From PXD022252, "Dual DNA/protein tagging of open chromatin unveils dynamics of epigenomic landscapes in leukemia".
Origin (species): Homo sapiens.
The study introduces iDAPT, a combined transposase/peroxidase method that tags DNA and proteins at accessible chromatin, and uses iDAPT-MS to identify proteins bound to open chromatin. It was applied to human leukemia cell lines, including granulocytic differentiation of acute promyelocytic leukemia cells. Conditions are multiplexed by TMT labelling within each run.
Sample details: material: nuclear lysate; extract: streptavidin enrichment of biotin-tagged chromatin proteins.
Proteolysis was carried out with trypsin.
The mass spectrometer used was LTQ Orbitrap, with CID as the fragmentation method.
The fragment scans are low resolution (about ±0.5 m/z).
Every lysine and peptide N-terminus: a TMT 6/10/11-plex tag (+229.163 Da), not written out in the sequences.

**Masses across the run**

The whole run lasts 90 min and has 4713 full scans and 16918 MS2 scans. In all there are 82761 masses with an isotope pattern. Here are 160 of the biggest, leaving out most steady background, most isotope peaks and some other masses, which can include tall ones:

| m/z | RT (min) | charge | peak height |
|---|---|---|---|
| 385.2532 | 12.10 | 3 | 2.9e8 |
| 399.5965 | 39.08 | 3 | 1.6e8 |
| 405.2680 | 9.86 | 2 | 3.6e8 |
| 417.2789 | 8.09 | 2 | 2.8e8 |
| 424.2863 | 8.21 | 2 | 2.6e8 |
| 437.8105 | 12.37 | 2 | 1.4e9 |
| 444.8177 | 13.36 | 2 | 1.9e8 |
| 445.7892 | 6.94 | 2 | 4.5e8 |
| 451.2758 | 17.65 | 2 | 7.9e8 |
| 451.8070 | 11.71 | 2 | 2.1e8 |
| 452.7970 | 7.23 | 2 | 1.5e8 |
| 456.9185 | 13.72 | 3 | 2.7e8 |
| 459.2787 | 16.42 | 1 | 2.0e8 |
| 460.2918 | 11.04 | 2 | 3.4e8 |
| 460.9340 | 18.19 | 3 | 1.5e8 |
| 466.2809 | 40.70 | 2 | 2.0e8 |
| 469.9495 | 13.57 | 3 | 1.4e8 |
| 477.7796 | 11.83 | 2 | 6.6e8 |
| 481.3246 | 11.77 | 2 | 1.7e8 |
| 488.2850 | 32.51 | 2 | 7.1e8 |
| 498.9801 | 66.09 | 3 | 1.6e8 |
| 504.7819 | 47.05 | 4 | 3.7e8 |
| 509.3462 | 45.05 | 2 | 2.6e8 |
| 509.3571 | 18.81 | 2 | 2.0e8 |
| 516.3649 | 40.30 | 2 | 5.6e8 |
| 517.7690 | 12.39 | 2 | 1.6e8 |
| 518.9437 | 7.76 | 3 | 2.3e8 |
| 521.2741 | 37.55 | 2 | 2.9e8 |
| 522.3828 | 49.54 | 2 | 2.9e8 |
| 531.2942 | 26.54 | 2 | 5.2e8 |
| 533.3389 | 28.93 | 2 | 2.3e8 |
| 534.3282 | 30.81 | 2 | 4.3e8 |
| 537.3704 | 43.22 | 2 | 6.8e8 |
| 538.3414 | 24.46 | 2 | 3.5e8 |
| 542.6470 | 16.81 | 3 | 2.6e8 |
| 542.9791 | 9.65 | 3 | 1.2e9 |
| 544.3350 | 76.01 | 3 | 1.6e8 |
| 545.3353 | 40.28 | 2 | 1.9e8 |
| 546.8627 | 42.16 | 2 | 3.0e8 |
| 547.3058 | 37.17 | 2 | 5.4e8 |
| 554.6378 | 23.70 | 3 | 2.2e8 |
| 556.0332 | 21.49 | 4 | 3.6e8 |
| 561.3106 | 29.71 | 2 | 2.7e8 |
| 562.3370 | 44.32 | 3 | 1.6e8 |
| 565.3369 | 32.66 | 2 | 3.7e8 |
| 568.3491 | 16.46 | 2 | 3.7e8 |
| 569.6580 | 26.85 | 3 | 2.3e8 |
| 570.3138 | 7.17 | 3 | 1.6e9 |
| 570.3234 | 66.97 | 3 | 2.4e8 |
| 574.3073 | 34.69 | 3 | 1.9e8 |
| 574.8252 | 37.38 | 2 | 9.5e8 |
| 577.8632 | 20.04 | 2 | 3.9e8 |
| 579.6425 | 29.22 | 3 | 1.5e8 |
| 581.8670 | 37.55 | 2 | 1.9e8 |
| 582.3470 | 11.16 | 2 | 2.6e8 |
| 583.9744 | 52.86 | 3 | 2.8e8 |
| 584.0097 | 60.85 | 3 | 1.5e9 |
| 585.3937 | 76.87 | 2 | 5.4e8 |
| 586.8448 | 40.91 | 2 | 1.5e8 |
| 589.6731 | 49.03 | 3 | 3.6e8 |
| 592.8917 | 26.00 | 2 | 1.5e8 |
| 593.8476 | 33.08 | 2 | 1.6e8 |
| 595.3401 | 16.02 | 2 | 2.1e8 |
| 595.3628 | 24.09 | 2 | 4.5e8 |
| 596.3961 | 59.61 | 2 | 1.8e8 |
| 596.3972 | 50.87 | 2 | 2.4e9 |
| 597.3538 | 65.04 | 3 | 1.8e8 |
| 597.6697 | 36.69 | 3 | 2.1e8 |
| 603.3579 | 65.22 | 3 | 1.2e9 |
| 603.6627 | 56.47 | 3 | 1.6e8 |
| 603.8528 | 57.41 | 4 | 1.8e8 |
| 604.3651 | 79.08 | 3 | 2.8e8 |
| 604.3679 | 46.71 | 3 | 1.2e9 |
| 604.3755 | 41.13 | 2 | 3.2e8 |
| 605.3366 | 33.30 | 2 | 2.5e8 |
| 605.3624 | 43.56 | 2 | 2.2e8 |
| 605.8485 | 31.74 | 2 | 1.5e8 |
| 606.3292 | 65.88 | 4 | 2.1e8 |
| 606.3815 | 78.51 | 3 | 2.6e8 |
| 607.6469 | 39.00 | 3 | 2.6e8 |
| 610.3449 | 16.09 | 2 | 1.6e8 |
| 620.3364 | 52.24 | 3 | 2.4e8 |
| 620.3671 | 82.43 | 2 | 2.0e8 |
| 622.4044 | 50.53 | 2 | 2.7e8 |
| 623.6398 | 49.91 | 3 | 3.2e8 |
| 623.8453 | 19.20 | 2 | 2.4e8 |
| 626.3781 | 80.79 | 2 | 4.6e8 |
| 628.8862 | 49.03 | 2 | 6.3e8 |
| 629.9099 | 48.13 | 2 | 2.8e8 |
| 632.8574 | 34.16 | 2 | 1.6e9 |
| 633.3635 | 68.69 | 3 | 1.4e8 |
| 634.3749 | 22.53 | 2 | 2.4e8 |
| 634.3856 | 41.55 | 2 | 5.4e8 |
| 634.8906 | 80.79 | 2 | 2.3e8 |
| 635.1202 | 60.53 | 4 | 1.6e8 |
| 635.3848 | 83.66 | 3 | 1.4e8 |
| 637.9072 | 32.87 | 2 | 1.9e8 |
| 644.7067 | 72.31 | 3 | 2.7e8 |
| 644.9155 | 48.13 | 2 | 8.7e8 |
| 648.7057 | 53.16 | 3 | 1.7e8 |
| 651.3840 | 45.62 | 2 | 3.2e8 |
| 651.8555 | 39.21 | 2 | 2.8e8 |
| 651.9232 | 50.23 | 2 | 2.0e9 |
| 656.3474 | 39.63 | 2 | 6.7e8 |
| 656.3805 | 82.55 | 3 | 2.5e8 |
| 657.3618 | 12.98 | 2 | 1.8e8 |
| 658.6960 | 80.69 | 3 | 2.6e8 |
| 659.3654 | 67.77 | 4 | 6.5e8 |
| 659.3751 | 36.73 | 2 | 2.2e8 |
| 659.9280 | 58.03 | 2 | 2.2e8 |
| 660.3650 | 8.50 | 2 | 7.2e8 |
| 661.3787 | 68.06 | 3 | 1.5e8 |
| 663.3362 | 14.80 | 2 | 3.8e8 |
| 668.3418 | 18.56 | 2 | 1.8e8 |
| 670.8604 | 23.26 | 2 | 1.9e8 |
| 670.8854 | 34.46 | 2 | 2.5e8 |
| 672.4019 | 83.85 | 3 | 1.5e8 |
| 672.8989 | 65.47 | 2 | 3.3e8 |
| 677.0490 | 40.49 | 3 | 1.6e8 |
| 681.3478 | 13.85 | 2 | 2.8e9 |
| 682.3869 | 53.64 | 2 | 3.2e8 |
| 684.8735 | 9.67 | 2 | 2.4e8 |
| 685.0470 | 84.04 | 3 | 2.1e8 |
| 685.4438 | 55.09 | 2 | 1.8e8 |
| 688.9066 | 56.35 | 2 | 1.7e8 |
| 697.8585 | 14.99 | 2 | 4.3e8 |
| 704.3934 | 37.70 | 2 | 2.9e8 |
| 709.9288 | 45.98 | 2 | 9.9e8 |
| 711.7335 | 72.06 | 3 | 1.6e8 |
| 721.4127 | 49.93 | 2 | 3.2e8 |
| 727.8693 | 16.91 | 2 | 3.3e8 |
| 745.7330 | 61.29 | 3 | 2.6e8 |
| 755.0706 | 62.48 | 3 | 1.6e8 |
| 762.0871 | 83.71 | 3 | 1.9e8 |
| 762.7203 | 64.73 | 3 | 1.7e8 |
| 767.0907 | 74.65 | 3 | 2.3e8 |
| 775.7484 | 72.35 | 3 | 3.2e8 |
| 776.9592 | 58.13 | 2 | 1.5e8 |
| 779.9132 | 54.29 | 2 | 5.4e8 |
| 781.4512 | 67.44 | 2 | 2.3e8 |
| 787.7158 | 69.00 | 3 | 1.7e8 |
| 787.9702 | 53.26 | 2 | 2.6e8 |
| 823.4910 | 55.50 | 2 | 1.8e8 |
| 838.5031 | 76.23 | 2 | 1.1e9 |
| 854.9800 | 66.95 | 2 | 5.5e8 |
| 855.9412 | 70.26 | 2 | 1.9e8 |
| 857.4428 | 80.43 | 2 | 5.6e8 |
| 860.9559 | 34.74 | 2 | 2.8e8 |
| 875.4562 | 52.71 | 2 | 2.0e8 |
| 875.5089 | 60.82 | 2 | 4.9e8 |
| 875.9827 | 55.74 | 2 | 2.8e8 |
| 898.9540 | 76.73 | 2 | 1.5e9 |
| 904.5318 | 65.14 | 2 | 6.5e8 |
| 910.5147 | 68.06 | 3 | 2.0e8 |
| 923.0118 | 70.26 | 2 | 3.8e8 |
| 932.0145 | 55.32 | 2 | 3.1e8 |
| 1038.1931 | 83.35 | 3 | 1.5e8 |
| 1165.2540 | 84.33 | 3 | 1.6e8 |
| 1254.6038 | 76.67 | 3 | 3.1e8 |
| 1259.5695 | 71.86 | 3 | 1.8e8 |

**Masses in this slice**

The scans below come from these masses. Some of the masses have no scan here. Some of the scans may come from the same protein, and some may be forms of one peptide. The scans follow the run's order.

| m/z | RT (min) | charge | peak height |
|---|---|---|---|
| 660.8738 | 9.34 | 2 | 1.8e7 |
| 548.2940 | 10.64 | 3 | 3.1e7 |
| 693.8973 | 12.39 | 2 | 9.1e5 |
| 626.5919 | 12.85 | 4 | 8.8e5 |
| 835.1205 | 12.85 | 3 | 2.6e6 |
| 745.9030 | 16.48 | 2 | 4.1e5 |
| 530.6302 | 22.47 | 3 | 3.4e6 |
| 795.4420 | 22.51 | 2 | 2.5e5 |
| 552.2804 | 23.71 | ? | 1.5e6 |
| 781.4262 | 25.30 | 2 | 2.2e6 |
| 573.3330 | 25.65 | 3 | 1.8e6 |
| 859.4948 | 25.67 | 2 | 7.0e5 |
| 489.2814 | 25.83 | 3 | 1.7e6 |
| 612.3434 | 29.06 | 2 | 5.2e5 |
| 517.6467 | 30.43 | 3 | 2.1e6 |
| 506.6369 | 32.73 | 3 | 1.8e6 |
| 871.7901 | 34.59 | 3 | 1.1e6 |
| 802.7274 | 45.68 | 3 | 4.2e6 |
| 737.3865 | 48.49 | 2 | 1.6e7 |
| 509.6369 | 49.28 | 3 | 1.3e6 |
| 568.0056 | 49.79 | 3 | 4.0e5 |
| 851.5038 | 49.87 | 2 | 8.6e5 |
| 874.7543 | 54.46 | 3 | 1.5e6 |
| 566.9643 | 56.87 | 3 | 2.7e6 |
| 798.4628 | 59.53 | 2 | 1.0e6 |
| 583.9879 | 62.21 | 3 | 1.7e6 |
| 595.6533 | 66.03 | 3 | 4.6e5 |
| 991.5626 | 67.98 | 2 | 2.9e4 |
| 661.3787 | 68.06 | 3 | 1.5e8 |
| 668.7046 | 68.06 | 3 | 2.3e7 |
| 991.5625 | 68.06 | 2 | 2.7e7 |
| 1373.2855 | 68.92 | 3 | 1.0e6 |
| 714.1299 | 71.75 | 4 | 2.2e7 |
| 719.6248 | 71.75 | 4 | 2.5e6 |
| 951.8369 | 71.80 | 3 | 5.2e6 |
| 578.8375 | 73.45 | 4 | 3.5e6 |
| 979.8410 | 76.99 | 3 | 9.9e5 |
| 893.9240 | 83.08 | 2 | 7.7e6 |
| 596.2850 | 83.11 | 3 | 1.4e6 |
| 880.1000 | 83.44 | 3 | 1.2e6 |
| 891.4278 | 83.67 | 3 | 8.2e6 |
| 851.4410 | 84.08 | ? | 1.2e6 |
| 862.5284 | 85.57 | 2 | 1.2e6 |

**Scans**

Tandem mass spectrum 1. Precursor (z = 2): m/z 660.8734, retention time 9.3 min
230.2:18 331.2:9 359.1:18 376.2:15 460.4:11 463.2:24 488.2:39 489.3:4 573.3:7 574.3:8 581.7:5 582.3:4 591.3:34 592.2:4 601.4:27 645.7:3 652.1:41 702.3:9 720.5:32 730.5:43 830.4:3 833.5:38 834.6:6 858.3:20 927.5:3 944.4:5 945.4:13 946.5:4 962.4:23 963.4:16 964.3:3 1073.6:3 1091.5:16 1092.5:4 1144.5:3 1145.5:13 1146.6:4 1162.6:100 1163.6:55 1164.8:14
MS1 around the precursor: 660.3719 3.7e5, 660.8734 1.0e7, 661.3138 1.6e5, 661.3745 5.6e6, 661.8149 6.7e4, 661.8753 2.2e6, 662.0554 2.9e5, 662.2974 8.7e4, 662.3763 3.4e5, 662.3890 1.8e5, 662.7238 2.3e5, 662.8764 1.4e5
Candidate: EELEQSK, 99%
Assignments:
331.2  a1+
359.1  b1+
376.2  y1+
463.2  y2+
488.2  b2+
489.3  b2+ isotope
574.3  y3-NH3+
591.3  y3+
592.2  y3+ isotope
601.4  b3+
652.1  precursor-H2O++
702.3  y4-H2O+ or a4+
720.5  y4+
730.5  b4+
830.4  a5+
833.5  y5+
834.6  y5+ isotope
858.3  b5+
927.5  b6-H2O+
944.4  y6-H2O+
945.4  b6+
946.5  b6+ isotope
962.4  y6+
963.4  y6+ isotope

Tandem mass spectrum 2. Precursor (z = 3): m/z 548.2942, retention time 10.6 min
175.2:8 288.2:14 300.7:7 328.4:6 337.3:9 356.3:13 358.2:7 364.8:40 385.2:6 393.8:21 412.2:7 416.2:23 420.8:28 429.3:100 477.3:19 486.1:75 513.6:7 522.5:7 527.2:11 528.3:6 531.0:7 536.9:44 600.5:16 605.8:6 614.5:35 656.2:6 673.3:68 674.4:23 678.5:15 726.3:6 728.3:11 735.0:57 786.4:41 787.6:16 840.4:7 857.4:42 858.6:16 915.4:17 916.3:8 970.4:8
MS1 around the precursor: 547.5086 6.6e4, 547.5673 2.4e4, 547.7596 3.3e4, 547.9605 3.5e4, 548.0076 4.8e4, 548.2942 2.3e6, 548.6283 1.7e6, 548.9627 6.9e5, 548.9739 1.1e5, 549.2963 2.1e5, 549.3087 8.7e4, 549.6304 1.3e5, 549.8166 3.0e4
Candidate: QQNQELQEQLR, 99%
Assignments:
175.2  y1+
288.2  y2+
300.7  b3++
337.3  y5++
358.2  b1+
364.8  b4++
393.8  y6++
416.2  y3+
429.3  b5++
486.1  b6++
522.5  y8++
527.2  y4-H2O+
614.5  b8++
656.2  y5-NH3+
673.3  y5+
674.4  y5+ isotope
678.5  b9++
728.3  b4+
735.0  b10++
786.4  y6+
787.6  y6+ isotope
840.4  b5-NH3+
857.4  b5+
915.4  y7+
916.3  y7+ isotope
970.4  b6+

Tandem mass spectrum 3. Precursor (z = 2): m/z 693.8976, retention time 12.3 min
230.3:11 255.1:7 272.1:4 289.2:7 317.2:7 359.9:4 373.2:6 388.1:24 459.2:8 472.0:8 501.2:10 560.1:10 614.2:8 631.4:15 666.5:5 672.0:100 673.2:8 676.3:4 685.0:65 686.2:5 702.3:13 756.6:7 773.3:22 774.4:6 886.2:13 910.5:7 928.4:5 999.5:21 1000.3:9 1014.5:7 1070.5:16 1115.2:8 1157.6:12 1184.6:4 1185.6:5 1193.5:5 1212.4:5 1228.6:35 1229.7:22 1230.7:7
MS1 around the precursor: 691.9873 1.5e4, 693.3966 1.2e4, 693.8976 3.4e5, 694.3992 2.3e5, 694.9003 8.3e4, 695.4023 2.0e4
Candidate: SAATAAAIGATPR, 99%
Assignments:
255.1  y2-NH3+
272.1  y2+
289.2  a1+
317.2  b1+
373.2  y3+
388.1  b2+
459.2  b3+
501.2  y5+
560.1  b4+
614.2  y6+
631.4  b5+
685.0  precursor-H2O++
702.3  b6+
773.3  b7+
774.4  b7+ isotope
886.2  b8+
910.5  y10-H2O+
928.4  y10+
999.5  y11+
1014.5  b10+
1070.5  y12+
1184.6  a12+
1212.4  b12+

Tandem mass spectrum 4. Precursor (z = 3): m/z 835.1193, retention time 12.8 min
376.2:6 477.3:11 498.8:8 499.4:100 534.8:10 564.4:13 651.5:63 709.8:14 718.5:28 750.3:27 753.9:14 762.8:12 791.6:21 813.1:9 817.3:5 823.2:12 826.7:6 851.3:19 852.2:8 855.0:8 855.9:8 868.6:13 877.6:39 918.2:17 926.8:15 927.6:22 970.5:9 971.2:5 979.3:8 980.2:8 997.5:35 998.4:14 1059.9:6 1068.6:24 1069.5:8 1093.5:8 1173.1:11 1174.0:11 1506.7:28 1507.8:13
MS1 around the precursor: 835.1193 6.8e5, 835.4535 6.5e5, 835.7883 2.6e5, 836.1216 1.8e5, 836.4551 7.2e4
Candidate: RPVSGVGDAPGTSNGATVSSTK, 99%
Assignments:
376.2  y1+
477.3  y2+
499.4  b8++
534.8  b9++
564.4  y3+
651.5  y4+
718.5  y13++
750.3  y5+
753.9  y14++ or b14-H2O++
762.8  b14++
791.6  b15++
826.7  b16++
851.3  y6+
852.2  y6+ isotope
868.6  b17-H2O++
877.6  b17++
918.2  y18++ or b18-H2O++
926.8  b18++
970.5  b19++
979.3  y8+
997.5  b8+
998.4  b8+ isotope
1059.9  y21++
1068.6  b9+
1069.5  b9+ isotope
1093.5  y9+
1506.7  y14+
1507.8  y14+ isotope

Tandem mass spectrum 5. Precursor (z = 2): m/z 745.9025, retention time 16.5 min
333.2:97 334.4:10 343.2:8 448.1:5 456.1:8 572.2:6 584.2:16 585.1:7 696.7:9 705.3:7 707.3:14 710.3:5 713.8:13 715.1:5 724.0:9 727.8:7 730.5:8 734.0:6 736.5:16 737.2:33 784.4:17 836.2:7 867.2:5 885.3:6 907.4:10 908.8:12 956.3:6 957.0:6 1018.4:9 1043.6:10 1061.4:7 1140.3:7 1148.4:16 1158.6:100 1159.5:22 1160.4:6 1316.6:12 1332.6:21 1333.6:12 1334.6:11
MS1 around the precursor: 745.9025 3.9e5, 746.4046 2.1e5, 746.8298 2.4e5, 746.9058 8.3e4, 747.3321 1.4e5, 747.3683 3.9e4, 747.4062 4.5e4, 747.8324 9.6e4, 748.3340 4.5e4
Candidate: LLQAETASN[Deamidated]SAR, 99%
Assignments:
333.2  y3+
343.2  b1+
448.1  y4+
456.1  b2+
584.2  b3+
585.1  b3+ isotope
707.3  y7+
737.2  precursor-H2O++
784.4  b5+
836.2  y8+
885.3  b6+
907.4  y9+
956.3  b7+
1018.4  y10-NH3+
1043.6  b8+
1148.4  y11+
1158.6  b9+
1159.5  b9+ isotope
1316.6  b11+

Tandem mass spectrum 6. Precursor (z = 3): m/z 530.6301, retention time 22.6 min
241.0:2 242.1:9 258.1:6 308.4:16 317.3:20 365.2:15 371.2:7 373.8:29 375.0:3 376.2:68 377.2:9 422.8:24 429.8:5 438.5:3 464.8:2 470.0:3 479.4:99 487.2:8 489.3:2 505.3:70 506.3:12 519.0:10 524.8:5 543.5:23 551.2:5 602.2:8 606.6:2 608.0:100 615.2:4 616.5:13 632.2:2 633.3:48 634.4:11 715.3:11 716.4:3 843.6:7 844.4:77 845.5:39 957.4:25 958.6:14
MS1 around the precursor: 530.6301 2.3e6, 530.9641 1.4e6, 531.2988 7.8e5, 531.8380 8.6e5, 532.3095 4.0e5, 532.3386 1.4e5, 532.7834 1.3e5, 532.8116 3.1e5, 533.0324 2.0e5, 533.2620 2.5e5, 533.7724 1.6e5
Candidate: NEELEIQEK, 99%
Assignments:
317.3  y3++
365.2  y4-NH3++ or y4-H2O++
373.8  y4++
376.2  y1+
377.2  y1+ isotope
422.8  b5++
479.4  b6++
487.2  y2-H2O+
505.3  y2+
506.3  y2+ isotope
543.5  b7++
602.2  b3+
608.0  b8++
633.3  y3+
634.4  y3+ isotope
715.3  b4+
716.4  b4+ isotope
844.4  b5+
845.5  b5+ isotope
957.4  b6+
958.6  b6+ isotope

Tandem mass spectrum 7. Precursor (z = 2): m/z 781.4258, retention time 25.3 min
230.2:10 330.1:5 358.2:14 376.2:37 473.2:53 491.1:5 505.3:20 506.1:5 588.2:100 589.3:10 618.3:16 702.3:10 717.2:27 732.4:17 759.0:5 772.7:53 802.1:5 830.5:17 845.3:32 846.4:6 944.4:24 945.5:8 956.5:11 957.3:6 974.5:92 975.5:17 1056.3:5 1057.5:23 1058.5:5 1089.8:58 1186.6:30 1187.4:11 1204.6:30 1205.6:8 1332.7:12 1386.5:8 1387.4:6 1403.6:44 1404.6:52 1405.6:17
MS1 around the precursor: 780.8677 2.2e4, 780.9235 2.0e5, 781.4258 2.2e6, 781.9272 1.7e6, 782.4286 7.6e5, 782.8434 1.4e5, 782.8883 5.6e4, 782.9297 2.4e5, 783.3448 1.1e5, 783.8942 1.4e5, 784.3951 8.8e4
Candidate: QDDELNLEK, 99%
Assignments:
330.1  a1+
358.2  b1+
376.2  y1+
473.2  b2+
505.3  y2+
506.1  y2+ isotope
588.2  b3+
589.3  b3+ isotope
618.3  y3+
717.2  b4+
732.4  y4+
772.7  precursor-H2O++
830.5  b5+
845.3  y5+
846.4  y5+ isotope
944.4  b6+
945.5  b6+ isotope
956.5  y6-H2O+
974.5  y6+
975.5  y6+ isotope
1057.5  b7+
1058.5  b7+ isotope
1186.6  b8+
1187.4  b8+ isotope
1204.6  y8+
1205.6  y8+ isotope

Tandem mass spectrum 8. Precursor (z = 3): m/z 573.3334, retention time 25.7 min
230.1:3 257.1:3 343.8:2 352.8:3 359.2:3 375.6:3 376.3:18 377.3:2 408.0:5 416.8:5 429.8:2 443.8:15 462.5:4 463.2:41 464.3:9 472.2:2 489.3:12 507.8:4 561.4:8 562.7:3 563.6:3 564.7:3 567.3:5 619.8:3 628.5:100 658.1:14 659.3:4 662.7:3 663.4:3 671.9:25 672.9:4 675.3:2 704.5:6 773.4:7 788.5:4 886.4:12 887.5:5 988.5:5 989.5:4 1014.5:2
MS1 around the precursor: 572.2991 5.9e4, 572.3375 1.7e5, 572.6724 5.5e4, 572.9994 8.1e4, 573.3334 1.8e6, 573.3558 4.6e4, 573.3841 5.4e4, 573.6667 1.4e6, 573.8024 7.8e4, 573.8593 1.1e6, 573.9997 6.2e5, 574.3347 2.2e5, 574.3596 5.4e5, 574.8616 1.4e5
Candidate: ESNVGGIQQLSK, 99%
Assignments:
352.8  y4++
376.3  y1+
377.3  y1+ isotope
416.8  y5++
443.8  b7++
463.2  y2+
464.3  y2+ isotope
507.8  b8++
628.5  b10++
671.9  b11++
704.5  y4+
773.4  b6+
886.4  b7+
887.5  b7+ isotope
1014.5  b8+

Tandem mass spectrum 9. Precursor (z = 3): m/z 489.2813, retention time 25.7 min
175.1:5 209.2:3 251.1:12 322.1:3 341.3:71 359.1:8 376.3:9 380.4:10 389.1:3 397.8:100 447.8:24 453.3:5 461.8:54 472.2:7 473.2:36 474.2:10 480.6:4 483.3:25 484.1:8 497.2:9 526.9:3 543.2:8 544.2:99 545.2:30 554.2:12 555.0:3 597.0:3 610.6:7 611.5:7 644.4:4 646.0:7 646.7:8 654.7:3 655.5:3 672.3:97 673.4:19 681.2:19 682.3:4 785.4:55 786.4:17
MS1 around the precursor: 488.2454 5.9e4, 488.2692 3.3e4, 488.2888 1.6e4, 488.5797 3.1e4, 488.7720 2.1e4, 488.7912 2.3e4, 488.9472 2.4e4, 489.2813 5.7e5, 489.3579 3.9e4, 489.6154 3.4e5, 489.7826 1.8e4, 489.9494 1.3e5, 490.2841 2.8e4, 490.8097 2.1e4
Candidate: ELAELHANLAR, 99%
Assignments:
175.1  y1+
341.3  y6++
397.8  y7++
461.8  b6++
472.2  b2+
473.2  y4+
474.2  y4+ isotope
483.3  precursor-H2O+++
497.2  b7++
543.2  b3+
544.2  y5+
545.2  y5+ isotope
554.2  y10++ or b8++
610.6  b9++
672.3  b4+
673.4  b4+ isotope
681.2  y6+
682.3  y6+ isotope
785.4  b5+
786.4  b5+ isotope

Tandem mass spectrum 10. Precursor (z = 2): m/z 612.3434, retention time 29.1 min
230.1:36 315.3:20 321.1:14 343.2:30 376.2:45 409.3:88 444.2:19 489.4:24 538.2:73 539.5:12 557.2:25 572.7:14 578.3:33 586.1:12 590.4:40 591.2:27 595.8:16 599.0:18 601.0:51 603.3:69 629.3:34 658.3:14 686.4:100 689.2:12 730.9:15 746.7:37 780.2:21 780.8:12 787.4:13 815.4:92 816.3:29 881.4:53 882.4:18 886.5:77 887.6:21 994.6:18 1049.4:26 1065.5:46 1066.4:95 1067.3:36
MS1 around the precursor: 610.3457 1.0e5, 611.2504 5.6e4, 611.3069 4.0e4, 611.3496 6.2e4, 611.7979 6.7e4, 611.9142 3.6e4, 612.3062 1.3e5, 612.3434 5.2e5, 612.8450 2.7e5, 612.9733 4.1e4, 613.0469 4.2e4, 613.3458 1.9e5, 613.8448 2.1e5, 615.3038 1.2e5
Candidate: LTLEEAYR, 99%
Assignments:
315.3  a1+
321.1  y2-NH3+
343.2  b1+
409.3  y3+
444.2  b2+
538.2  y4+
539.5  b3-H2O+
557.2  b3+
603.3  precursor-H2O++
686.4  b4+
780.2  y6+
787.4  a5+
815.4  b5+
816.3  b5+ isotope
881.4  y7+
882.4  y7+ isotope
886.5  b6+
887.6  b6+ isotope
1049.4  b7+

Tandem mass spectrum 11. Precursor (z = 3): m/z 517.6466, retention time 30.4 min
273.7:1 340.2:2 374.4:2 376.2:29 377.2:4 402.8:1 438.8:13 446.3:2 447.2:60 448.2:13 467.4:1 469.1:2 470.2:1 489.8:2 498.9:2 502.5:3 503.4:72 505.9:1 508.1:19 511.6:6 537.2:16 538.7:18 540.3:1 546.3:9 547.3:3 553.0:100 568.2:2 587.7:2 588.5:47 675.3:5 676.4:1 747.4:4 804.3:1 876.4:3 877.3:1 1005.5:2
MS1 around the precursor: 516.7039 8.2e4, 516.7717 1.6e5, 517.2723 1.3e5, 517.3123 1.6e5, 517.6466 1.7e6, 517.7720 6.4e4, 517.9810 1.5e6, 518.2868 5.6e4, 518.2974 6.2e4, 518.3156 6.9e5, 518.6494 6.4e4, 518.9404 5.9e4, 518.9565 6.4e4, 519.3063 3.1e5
Candidate: HGIPLEEVAK, 99%
Assignments:
374.4  b5++
376.2  y1+
377.2  y1+ isotope
438.8  b6++
447.2  y2+
448.2  y2+ isotope
503.4  b7++
508.1  y7++
511.6  precursor-H2O+++
537.2  b3+
546.3  y3+
547.3  y3+ isotope
553.0  b8++
588.5  b9++
675.3  y4+
676.4  y4+ isotope
747.4  b5+
876.4  b6+
877.3  b6+ isotope

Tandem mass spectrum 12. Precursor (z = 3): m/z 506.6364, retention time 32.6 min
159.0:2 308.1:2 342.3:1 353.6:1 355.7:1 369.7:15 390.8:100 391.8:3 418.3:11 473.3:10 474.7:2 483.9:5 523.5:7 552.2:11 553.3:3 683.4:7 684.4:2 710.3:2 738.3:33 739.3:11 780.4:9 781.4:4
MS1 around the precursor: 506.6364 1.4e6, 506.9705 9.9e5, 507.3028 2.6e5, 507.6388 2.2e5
Candidate: GQHWPPLPK, 99%
Assignments:
159.0  Imm-W
369.7  b4++
390.8  y5++
418.3  b5++
473.3  y2+
483.9  y6++
523.5  b7++
552.2  b3+ or y7++
683.4  y4+
684.4  y4+ isotope
738.3  b4+
739.3  b4+ isotope
780.4  y5+
781.4  y5+ isotope

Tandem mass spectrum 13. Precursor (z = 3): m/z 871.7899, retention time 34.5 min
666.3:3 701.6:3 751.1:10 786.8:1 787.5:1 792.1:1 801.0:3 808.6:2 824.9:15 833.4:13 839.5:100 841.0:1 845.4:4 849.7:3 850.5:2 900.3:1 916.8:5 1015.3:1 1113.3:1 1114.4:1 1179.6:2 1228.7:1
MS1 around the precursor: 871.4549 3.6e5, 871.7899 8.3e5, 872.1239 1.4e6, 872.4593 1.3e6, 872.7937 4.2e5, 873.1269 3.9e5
Candidate: EEETS[Phospho]IDVAGKPNEVTK, 60% or EEET[Phospho]SIDVAGKPNEVTK, 25%
These differ only in where the modification sits.
Assignments, taking the likeliest candidate:
701.6  y9++
751.1  y10++
839.5  precursor-H3PO4+++

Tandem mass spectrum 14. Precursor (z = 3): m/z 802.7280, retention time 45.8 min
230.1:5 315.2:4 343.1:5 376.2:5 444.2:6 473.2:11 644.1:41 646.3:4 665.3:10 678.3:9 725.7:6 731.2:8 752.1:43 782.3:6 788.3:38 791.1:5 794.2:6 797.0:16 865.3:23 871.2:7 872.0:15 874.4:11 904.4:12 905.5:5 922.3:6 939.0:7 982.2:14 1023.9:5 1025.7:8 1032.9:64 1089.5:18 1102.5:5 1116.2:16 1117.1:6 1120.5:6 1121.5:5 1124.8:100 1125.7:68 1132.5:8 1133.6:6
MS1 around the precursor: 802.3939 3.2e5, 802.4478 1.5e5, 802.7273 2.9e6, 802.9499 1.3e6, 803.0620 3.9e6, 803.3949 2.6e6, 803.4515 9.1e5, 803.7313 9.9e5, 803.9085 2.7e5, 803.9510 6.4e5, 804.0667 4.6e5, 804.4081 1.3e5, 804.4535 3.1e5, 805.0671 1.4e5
Candidate: unassigned

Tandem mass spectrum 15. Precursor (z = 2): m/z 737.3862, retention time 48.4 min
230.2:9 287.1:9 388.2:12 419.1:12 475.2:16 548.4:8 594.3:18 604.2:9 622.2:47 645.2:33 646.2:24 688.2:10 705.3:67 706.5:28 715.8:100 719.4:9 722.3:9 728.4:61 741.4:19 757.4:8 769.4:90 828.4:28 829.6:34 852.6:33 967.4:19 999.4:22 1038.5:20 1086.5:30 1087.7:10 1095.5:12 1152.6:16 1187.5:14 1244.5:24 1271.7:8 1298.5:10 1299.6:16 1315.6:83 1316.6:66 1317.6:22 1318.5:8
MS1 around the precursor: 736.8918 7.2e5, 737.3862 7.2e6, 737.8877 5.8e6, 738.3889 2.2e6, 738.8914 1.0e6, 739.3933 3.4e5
Candidate: GTSFFPTAGGFR, 99%
Assignments:
287.1  b1+
388.2  b2+
419.1  y4-NH3+
475.2  b3+
594.3  a4+ or y11++
604.2  b4-H2O+
622.2  b4+
688.2  y7-NH3+
705.3  y7+
728.4  precursor-H2O++
769.4  b5+
852.6  y8+
967.4  b7+
999.4  y9+
1038.5  b8+
1086.5  y10+
1095.5  b9+
1152.6  b10+
1187.5  y11+
1299.6  b11+

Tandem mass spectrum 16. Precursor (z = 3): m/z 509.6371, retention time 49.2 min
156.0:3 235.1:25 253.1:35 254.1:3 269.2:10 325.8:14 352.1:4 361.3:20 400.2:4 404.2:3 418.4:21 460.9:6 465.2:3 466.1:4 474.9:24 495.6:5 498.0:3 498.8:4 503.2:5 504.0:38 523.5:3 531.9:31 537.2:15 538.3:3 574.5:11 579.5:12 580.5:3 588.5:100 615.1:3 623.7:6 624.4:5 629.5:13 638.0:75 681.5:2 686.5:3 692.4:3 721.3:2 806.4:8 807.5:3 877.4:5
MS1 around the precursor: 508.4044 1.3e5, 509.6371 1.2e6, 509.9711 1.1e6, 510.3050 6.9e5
Candidate: AVHLANLNLVPH, 99%
Assignments:
156.0  y1+
235.1  y2-H2O+
253.1  y2+
269.2  b3++
325.8  b4++
352.1  y3+
361.3  b5++
400.2  b2+
418.4  b6++
465.2  y4+
474.9  b7++
495.6  y9++
531.9  b8++
537.2  b3+
538.3  b3+ isotope
579.5  b9-H2O++
588.5  b9++
638.0  b10++
686.5  b11++
692.4  y6+
721.3  b5+
806.4  y7+
807.5  y7+ isotope
877.4  y8+

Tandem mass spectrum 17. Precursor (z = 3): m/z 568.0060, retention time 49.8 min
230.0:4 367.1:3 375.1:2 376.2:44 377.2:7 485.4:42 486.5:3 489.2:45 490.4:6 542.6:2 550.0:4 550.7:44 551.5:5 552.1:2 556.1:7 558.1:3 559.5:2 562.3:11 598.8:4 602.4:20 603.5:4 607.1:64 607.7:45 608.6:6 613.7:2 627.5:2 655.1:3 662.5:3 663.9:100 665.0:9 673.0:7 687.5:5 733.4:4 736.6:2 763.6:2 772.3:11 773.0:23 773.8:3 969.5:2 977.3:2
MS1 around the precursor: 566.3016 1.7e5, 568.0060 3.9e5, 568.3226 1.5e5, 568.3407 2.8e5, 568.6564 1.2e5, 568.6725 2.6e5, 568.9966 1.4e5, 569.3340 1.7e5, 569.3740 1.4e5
Candidate: QNQALNAMLIK, 99%
Assignments:
376.2  y1+
377.2  y1+ isotope
485.4  b7++
489.2  y2+
490.4  y2+ isotope
550.7  b8++
552.1  y8++
562.3  precursor-H2O+++
602.4  y3+
603.5  y3+ isotope
607.1  b9++
663.9  b10++
673.0  y10++
733.4  y4+
969.5  b7+

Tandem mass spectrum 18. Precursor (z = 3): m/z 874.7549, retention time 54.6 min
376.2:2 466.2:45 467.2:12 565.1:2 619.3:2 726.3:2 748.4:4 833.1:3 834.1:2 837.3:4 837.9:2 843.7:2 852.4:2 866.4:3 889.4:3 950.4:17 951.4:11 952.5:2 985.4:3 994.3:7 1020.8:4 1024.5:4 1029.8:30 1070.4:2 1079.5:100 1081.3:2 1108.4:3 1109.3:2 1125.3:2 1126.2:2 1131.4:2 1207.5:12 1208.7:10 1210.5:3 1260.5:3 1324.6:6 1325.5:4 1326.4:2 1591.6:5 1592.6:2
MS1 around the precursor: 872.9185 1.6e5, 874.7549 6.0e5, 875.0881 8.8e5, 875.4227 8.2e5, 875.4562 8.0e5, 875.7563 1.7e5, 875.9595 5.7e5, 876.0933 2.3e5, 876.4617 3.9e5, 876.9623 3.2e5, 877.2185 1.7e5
Candidate: EEGYELPYNPATDDYAVPPPR, 90%
Assignments:
466.2  y4+
467.2  y4+ isotope
837.3  b5+
950.4  b6+
951.4  b6+ isotope
1029.8  b16++
1079.5  b17++
1210.5  b8+
1324.6  b9+
1325.5  b9+ isotope

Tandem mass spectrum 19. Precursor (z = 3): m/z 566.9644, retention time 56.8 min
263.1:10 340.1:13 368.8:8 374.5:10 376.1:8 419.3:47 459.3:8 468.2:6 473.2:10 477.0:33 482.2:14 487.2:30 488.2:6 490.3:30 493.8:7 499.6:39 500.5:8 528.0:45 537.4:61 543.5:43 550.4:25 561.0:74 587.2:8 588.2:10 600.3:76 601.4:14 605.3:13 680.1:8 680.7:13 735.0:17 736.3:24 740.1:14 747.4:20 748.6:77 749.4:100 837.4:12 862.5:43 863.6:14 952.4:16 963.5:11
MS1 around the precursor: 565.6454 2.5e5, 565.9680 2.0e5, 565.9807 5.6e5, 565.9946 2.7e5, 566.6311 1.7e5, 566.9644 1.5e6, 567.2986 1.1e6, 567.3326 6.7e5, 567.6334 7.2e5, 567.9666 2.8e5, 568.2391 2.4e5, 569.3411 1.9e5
Candidate: ASVLFDTMQHHLA, 99%
Assignments:
340.1  y3+
368.8  y6++
419.3  y7++
473.2  b7-H2O++
477.0  y8++ or y4+
482.2  b7++
487.2  b3+
488.2  b3+ isotope
499.6  b11+++
537.4  b12+++
550.4  y9++
561.0  precursor-H2O+++
587.2  y5-H2O+
588.2  y5-NH3+
600.3  b4+
601.4  b4+ isotope
605.3  y5+
680.7  b10++
736.3  y6+
747.4  b5+
749.4  b11++
837.4  y7+
862.5  b6+
863.6  b6+ isotope
952.4  y8+
963.5  b7+

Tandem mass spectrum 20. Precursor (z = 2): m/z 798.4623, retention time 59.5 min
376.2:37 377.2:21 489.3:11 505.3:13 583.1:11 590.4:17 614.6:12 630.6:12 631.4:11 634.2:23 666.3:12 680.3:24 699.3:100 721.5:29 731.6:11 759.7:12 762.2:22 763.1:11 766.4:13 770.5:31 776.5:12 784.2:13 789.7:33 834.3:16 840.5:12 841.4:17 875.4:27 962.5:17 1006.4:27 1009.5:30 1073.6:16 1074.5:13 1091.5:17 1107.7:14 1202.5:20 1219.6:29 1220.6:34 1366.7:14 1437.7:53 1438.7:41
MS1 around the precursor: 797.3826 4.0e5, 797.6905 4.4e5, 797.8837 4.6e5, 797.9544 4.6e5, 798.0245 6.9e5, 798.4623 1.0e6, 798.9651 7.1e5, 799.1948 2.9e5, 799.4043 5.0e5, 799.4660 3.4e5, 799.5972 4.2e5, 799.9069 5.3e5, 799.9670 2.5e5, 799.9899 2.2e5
Candidate: FQEQLMTLK, 99%
Assignments:
376.2  y1+
377.2  b1+
489.3  y2+
505.3  b2+
590.4  y3+
634.2  b3+
721.5  y4+
762.2  b4+
763.1  b4+ isotope
789.7  precursor-H2O++
875.4  b5+
962.5  y6+
1006.4  b6+
1091.5  y7+
1202.5  b8-H2O+
1219.6  y8+
1220.6  b8+

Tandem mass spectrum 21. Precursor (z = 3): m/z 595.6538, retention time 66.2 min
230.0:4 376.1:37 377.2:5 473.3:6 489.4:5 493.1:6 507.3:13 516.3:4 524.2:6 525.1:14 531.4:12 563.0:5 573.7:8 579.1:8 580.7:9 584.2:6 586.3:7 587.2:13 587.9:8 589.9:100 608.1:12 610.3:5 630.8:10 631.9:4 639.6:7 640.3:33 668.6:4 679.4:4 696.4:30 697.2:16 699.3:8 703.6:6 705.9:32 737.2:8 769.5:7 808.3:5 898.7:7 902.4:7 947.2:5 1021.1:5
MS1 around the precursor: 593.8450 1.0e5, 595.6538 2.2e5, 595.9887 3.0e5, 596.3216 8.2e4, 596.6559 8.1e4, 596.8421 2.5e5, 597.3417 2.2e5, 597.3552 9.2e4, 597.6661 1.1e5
Candidate: NEILSDFETMK, 99%
Assignments:
376.1  y1+
377.2  y1+ isotope
473.3  b2+
507.3  y2+
525.1  b7++
580.7  b8-H2O++ or b8-NH3++
586.3  b3+
608.1  y3+
630.8  b9-H2O++
696.4  b10-H2O++
699.3  b4+
737.2  y4+

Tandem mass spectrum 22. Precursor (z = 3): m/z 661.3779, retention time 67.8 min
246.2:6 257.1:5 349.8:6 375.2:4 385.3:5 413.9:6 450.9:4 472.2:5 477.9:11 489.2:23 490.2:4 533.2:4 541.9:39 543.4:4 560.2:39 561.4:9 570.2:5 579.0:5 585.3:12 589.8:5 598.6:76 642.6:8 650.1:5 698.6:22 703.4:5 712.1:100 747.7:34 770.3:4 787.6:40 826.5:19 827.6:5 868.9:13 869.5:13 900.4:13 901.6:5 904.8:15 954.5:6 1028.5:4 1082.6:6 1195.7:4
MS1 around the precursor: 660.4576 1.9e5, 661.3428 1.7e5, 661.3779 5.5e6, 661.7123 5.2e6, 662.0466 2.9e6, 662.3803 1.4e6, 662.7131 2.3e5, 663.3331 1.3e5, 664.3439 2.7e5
Candidate: LEILQQQLQVANEAR, 99%
Assignments:
246.2  y2+
375.2  y3+
385.3  y7-H2O++
450.9  y8++
477.9  b6++
489.2  y4+
490.2  y4+ isotope
541.9  b7++
560.2  y5+
579.0  y10++
585.3  b3+
598.6  b8++
712.1  b10++
747.7  b11++
826.5  b5+
827.6  b5+ isotope
868.9  b13++
900.4  y8+
904.8  b14++
954.5  b6+
1028.5  y9+
1082.6  b7+
1195.7  b8+

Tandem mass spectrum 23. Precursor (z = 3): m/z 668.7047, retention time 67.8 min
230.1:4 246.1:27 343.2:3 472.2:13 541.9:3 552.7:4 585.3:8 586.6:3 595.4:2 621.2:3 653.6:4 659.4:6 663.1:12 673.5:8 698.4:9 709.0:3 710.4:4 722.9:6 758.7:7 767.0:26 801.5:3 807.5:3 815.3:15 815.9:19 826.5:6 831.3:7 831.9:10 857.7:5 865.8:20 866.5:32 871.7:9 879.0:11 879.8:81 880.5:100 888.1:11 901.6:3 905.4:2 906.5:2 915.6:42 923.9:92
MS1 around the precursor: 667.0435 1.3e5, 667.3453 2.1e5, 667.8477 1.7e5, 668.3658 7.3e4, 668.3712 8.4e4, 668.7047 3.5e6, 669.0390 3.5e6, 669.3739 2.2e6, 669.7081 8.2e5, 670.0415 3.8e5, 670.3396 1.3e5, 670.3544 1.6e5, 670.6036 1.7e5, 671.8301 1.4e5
Candidate: unidentified

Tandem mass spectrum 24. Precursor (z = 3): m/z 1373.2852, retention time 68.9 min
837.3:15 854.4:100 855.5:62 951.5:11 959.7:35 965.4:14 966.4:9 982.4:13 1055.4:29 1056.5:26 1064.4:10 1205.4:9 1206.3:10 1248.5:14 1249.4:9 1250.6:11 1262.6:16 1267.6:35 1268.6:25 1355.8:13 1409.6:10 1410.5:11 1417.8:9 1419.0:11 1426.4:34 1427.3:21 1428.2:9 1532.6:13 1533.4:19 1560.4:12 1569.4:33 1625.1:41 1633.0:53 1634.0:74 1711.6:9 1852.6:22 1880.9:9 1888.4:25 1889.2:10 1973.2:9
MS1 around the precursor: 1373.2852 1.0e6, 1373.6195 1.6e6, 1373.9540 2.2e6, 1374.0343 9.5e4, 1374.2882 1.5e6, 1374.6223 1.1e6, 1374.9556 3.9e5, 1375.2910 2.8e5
Candidate: DAPWNNQPDAAWNSQFEGPWNSQHEQPPWGGGQR, 60% or something unlisted, 40%
Assignments:
837.3  y8-NH3+
854.4  y8+
855.5  y8+ isotope
959.7  y17++
965.4  y9-NH3+
966.4  y9-NH3+ isotope
982.4  y9+
1055.4  b7+
1064.4  y28+++
1205.4  y21++
1248.5  y11+
1249.4  y11+ isotope
1250.6  b9-NH3+
1267.6  b9+
1268.6  b9+ isotope
1409.6  b11+
1410.5  b11+ isotope
1426.4  y25++
1532.6  y27++
1633.0  b26++

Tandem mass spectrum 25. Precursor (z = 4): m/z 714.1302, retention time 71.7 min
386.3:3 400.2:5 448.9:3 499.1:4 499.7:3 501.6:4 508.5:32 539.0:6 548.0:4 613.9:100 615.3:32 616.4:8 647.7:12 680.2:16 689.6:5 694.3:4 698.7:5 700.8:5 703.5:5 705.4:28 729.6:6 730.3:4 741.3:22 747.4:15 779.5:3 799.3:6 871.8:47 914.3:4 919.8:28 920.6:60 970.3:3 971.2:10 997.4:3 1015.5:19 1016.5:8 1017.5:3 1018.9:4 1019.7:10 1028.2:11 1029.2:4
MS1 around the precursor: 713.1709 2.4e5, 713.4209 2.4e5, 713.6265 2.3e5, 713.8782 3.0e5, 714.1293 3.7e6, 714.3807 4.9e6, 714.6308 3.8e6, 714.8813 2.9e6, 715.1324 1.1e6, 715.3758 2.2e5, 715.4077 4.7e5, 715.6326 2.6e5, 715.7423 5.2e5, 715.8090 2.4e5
Candidate: ASLNPSDTPPSVVNEDFLHDLK, 90%
Assignments:
508.5  b8++
613.9  y14+++
615.3  b4+
616.4  b4+ isotope
647.7  y15+++
694.3  b5-H2O+
741.3  y4+
747.4  y18+++
799.3  b6+
871.8  y13++
914.3  b7+
919.8  y14++
997.4  b8-H2O+
1015.5  b8+
1016.5  b8+ isotope
1028.2  y16++

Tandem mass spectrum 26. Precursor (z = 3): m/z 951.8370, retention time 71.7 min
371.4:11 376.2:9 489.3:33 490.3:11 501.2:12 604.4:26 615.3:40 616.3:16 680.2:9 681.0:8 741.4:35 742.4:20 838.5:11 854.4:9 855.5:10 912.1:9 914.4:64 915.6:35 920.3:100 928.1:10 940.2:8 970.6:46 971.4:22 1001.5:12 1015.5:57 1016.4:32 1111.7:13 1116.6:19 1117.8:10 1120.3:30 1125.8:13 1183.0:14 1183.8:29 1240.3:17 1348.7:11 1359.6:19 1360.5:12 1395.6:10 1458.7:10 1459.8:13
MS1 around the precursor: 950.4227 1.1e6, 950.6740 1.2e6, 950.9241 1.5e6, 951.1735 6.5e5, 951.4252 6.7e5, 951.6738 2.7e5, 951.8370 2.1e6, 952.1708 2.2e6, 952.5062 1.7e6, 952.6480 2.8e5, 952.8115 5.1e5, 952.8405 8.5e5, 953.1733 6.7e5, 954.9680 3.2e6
The same neutral mass as scan 25, at another charge and at about the same time. Recurring here: that scan's b4+, b7+, b8+ and y4+.
Candidate: ASLNPSDTPPSVVNEDFLHDLK, 99%
Assignments:
371.4  y4++
376.2  y1+
489.3  y2+
490.3  y2+ isotope
501.2  b3+
604.4  y3+
615.3  b4+
616.3  b4+ isotope
741.4  y4+
742.4  y4+ isotope
854.4  y5+
914.4  b7+
920.3  y14++
970.6  y15++
1001.5  y6+
1015.5  b8+
1016.4  b8+ isotope
1116.6  y7+
1117.8  y7+ isotope
1120.3  y18++
1125.8  b19++
1183.0  b20++
1359.6  y9+
1360.5  y9+ isotope
1395.6  b12+
1458.7  y10+

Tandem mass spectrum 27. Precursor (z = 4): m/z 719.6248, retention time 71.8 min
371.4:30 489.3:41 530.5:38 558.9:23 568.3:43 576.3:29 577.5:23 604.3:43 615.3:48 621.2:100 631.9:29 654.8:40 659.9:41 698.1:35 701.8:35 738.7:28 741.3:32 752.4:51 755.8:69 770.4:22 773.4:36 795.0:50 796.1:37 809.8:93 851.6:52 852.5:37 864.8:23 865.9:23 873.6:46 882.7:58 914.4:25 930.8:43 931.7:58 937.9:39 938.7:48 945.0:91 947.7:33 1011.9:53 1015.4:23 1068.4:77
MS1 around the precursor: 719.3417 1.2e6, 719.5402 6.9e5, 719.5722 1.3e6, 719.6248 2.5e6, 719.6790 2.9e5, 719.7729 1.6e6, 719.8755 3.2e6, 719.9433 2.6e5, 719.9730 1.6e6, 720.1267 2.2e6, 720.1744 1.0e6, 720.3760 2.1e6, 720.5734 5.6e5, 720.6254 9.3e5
Candidate: ASLNPSDTPPSVVNEDFLHDLK, carrying a sodium ion in place of a proton (+21.982 Da) at an undetermined site, 40% or something unlisted, 60%
Assignments:
371.4  y4++
489.3  y2+
558.9  y7++
604.3  y3+
615.3  b4+
621.2  y14+++
654.8  y15+++
738.7  b13-H2O++
741.3  y4+
882.7  y13++
914.4  b7+
930.8  y14++
937.9  b16++
1011.9  b17++
1015.4  b8+
1068.4  b18++

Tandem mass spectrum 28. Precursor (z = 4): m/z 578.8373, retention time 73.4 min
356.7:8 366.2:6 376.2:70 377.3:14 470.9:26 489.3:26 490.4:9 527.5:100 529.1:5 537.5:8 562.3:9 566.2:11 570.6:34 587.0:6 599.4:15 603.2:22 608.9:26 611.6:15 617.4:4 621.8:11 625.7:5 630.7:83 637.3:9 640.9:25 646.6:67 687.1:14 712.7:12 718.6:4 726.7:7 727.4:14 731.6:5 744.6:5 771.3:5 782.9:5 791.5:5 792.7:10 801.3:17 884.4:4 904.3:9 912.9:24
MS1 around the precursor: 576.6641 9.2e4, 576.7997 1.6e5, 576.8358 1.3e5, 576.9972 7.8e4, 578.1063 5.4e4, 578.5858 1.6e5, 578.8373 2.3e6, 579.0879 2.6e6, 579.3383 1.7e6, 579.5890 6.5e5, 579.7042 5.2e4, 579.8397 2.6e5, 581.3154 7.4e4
Candidate: ALNALNNLSVNVENQIK, 99%
Assignments:
366.2  y4++
376.2  y1+
377.3  y1+ isotope
489.3  y2+
490.4  y2+ isotope
527.5  b8++
537.5  y7++
570.6  b9++
587.0  y8++
599.4  b4+
611.6  b10-H2O++
617.4  y3+
630.7  y9++
687.1  y10++
731.6  y4+
791.5  b13++
801.3  y12++
912.9  b15++

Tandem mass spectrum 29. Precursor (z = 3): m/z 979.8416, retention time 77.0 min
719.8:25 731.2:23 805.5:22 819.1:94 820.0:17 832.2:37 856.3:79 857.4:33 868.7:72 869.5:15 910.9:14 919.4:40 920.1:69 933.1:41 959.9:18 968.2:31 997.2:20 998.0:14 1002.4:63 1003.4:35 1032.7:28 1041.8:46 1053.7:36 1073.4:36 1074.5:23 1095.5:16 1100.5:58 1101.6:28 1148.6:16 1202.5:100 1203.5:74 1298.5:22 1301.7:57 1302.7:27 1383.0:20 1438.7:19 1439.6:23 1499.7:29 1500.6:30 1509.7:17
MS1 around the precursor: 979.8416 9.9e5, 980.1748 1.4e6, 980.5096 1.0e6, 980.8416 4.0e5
Candidate: ILWVDEN[Deamidated]NLTAHVEAGITGQELER, 95%
Assignments:
719.8  y13++
731.2  y6+
819.1  b12++
832.2  y7+
856.3  b5+
857.4  b5+ isotope
868.7  b13++
910.9  y17-NH3++ or y17-H2O++
919.4  y17++
933.1  b14++
959.9  b15-NH3++ or b15-H2O++
997.2  b16++
1002.4  y9+
1003.4  y9+ isotope
1041.8  y19++
1053.7  b17++
1073.4  y10+
1074.5  y10+ isotope
1095.5  b18-NH3++ or b18-H2O++
1100.5  b7+
1101.6  b7+ isotope
1148.6  y21++
1202.5  y11+
1203.5  y11+ isotope
1298.5  y23++
1438.7  y13+
1499.7  b11+
1500.6  b11+ isotope
1509.7  y14+

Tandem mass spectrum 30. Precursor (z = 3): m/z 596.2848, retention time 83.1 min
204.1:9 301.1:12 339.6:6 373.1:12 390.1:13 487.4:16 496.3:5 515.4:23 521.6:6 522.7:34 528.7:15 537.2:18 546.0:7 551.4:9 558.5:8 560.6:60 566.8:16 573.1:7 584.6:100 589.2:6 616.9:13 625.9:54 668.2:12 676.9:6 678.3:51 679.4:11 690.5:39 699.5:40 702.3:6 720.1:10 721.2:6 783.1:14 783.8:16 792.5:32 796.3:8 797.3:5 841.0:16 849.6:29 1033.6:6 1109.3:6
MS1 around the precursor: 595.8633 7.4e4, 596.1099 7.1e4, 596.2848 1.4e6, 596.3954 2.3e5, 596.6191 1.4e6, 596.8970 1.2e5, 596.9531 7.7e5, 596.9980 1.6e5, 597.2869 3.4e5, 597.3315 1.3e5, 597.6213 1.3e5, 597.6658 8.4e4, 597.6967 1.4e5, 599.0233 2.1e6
Candidate: WVYPSEQMFWNA, 99%
Assignments:
204.1  y2+
339.6  b3++
373.1  y3-NH3+
390.1  y3+
487.4  b6-H2O++ or a2+
496.3  b6++
515.4  b2+
537.2  y4+
551.4  b7-H2O++
560.6  b7++
616.9  b8-H2O++
625.9  b8++
668.2  y5+
678.3  b3+
679.4  b3+ isotope
690.5  b9-H2O++
699.5  b9++
783.8  b10-H2O++ or b10-NH3++
792.5  b10++
796.3  y6+
797.3  y6+ isotope
849.6  b11++
1109.3  y9+

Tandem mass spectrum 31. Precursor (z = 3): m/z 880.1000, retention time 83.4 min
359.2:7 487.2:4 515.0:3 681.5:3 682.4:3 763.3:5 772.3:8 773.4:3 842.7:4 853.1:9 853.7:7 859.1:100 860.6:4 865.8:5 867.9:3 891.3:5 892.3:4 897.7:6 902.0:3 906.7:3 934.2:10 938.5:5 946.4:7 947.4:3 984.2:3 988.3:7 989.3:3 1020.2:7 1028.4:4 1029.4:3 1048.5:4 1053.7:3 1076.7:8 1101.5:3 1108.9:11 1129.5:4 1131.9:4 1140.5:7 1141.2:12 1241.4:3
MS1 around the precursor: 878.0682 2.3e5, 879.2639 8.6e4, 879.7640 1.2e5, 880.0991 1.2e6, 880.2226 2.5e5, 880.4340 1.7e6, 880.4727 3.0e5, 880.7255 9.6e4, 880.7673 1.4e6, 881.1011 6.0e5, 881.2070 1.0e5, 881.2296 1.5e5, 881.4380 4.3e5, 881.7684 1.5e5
Candidate: AGWLDSELNM[Oxidation]FTHQYLQPSR, 99%
Assignments:
359.2  y3+
487.2  y4+
763.3  y6+
772.3  b5+
773.4  b5+ isotope
891.3  y7+
934.2  y15++
938.5  b14++
988.3  b7+
989.3  b7+ isotope
1028.4  y8+
1029.4  y8+ isotope
1076.7  b16++
1101.5  b8+
1129.5  y9+
1140.5  b17++
1141.2  y18++

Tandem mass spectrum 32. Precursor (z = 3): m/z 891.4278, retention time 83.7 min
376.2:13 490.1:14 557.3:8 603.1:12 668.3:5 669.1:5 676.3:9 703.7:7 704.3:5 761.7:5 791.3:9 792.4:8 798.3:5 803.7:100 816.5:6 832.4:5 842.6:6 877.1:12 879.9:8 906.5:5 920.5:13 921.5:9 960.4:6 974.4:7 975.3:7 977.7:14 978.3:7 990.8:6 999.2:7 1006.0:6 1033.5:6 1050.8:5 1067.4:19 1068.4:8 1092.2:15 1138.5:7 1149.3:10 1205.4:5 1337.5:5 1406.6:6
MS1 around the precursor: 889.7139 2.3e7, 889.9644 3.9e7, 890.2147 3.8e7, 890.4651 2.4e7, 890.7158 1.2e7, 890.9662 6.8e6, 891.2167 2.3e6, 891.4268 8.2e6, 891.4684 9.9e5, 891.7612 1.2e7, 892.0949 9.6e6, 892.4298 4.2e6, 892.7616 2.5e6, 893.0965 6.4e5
Candidate: DVLGM[Oxidation]AQDEMAQAFEDWNK, 95%
Assignments:
376.2  y1+
490.1  y2+
557.3  b3+
603.1  b9++
668.3  b10++
676.3  y3+
703.7  b11++
791.3  y4+
803.7  b13++
832.4  b6+
877.1  b14++
920.5  y5+
921.5  y5+ isotope
960.4  b7+
999.2  b16++
1067.4  y6+
1068.4  y6+ isotope
1092.2  b17++
1138.5  y7+
1149.3  b18++
1337.5  y9+
1406.6  b11+

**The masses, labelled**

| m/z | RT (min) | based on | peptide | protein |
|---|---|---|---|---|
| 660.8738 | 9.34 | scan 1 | EELEQSK | NUMA1 |
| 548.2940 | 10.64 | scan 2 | QQNQELQEQLR | NUMA1 |
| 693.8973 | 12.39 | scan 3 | SAATAAAIGATPR | NUMA1 |
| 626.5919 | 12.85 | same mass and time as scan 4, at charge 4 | RPVSGVGDAPGTSNGATVSSTK | ZNF592 |
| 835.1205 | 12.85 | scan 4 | RPVSGVGDAPGTSNGATVSSTK | ZNF592 |
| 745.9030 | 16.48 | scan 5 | LLQAETASN[Deamidated]SAR | NUMA1 |
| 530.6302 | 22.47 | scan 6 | NEELEIQEK | CLSPN |
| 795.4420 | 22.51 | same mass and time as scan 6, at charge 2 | NEELEIQEK | CLSPN |
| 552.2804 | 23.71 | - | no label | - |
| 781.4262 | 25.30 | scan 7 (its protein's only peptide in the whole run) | QDDELNLEK | NOSTRIN (rests on one peptide) |
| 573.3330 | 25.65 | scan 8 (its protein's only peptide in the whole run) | ESNVGGIQQLSK | CHD9 (rests on one peptide) |
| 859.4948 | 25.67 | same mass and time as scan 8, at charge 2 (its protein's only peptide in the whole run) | ESNVGGIQQLSK | CHD9 (rests on one peptide) |
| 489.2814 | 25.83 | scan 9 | ELAELHANLAR | NUMA1 |
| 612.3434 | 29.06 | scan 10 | LTLEEAYR | CDK5RAP2 |
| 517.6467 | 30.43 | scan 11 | HGIPLEEVAK | TYK2 |
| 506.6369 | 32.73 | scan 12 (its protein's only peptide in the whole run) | GQHWPPLPK | SETD1B (rests on one peptide) |
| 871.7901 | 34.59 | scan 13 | EEETS[Phospho]IDVAGKPNEVTK (site uncertain) | SLC16A1 |
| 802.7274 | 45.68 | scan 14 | no label | - |
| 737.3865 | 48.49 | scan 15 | GTSFFPTAGGFR | CLSPN |
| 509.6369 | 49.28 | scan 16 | AVHLANLNLVPH | ZNF592 |
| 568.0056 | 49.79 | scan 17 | QNQALNAMLIK | CDK5RAP2 |
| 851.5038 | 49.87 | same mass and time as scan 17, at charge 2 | QNQALNAMLIK | CDK5RAP2 |
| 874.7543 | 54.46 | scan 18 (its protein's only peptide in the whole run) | EEGYELPYNPATDDYAVPPPR | DOK1 (rests on one peptide) |
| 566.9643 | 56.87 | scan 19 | ASVLFDTMQHHLA | MAP1B |
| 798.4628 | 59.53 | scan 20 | FQEQLMTLK | NUMA1 |
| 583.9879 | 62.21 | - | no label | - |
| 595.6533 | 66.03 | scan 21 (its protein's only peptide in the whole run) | NEILSDFETMK | TRIM13 (rests on one peptide) |
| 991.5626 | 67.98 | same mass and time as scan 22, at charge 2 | LEILQQQLQVANEAR | NUMA1 |
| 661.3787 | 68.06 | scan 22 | LEILQQQLQVANEAR | NUMA1 |
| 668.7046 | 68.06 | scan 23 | no label | - |
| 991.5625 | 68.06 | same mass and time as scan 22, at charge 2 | LEILQQQLQVANEAR | NUMA1 |
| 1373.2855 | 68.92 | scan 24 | DAPWNNQPDAAWNSQFEGPWNSQHEQPPWGGGQR (uncertain) | CHERP, if the peptide is right |
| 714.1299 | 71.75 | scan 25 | ASLNPSDTPPSVVNEDFLHDLK | AGPS |
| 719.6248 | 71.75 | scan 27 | ASLNPSDTPPSVVNEDFLHDLK with a sodium ion in place of a proton (+21.982 Da); the site is not settled (only a guess) | AGPS, if the peptide is right |
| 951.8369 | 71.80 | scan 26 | ASLNPSDTPPSVVNEDFLHDLK | AGPS |
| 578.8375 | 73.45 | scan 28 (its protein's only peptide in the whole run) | ALNALNNLSVNVENQIK | ARMC10 (rests on one peptide) |
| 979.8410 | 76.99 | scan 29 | ILWVDEN[Deamidated]NLTAHVEAGITGQELER | AGPS |
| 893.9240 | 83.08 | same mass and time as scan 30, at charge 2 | WVYPSEQMFWNA | HCCS |
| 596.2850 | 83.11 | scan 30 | WVYPSEQMFWNA | HCCS |
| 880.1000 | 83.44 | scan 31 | AGWLDSELNM[Oxidation]FTHQYLQPSR | MFN2 |
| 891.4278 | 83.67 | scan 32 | DVLGM[Oxidation]AQDEMAQAFEDWNK | PGD |
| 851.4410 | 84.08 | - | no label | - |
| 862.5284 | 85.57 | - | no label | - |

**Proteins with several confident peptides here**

- Scans 1, 2, 3, 5, 9, 20 and 22: 7 peptides of Nuclear mitotic apparatus protein 1 (NUMA1, Q14980). These scans cover residues 617-631, 831-839, 873-883, 1271-1282, 1383-1389, 1626-1636 and 2096-2108 of its 2115 residues.
- Scans 4 and 16: 2 peptides of Zinc finger protein 592 (ZNF592, Q92610). These scans cover residues 502-513 and 1097-1118 of its 1267 residues.
- Scans 6 and 15: 2 peptides of Claspin (CLSPN, Q9HAW4). These scans cover residues 404-412 and 796-807 of its 1339 residues.
- Scans 10 and 17: 2 peptides of CDK5 regulatory subunit-associated protein 2 (CDK5RAP2, Q96SN8). These scans cover residues 1458-1468 and 1788-1795 of its 1893 residues.
- Scans 25, 26 and 29: 2 peptides of Alkyldihydroxyacetonephosphate synthase, peroxisomal (AGPS, O00116). These scans cover residues 148-169 and 266-289 of its 658 residues. Scan 27 may belong here too.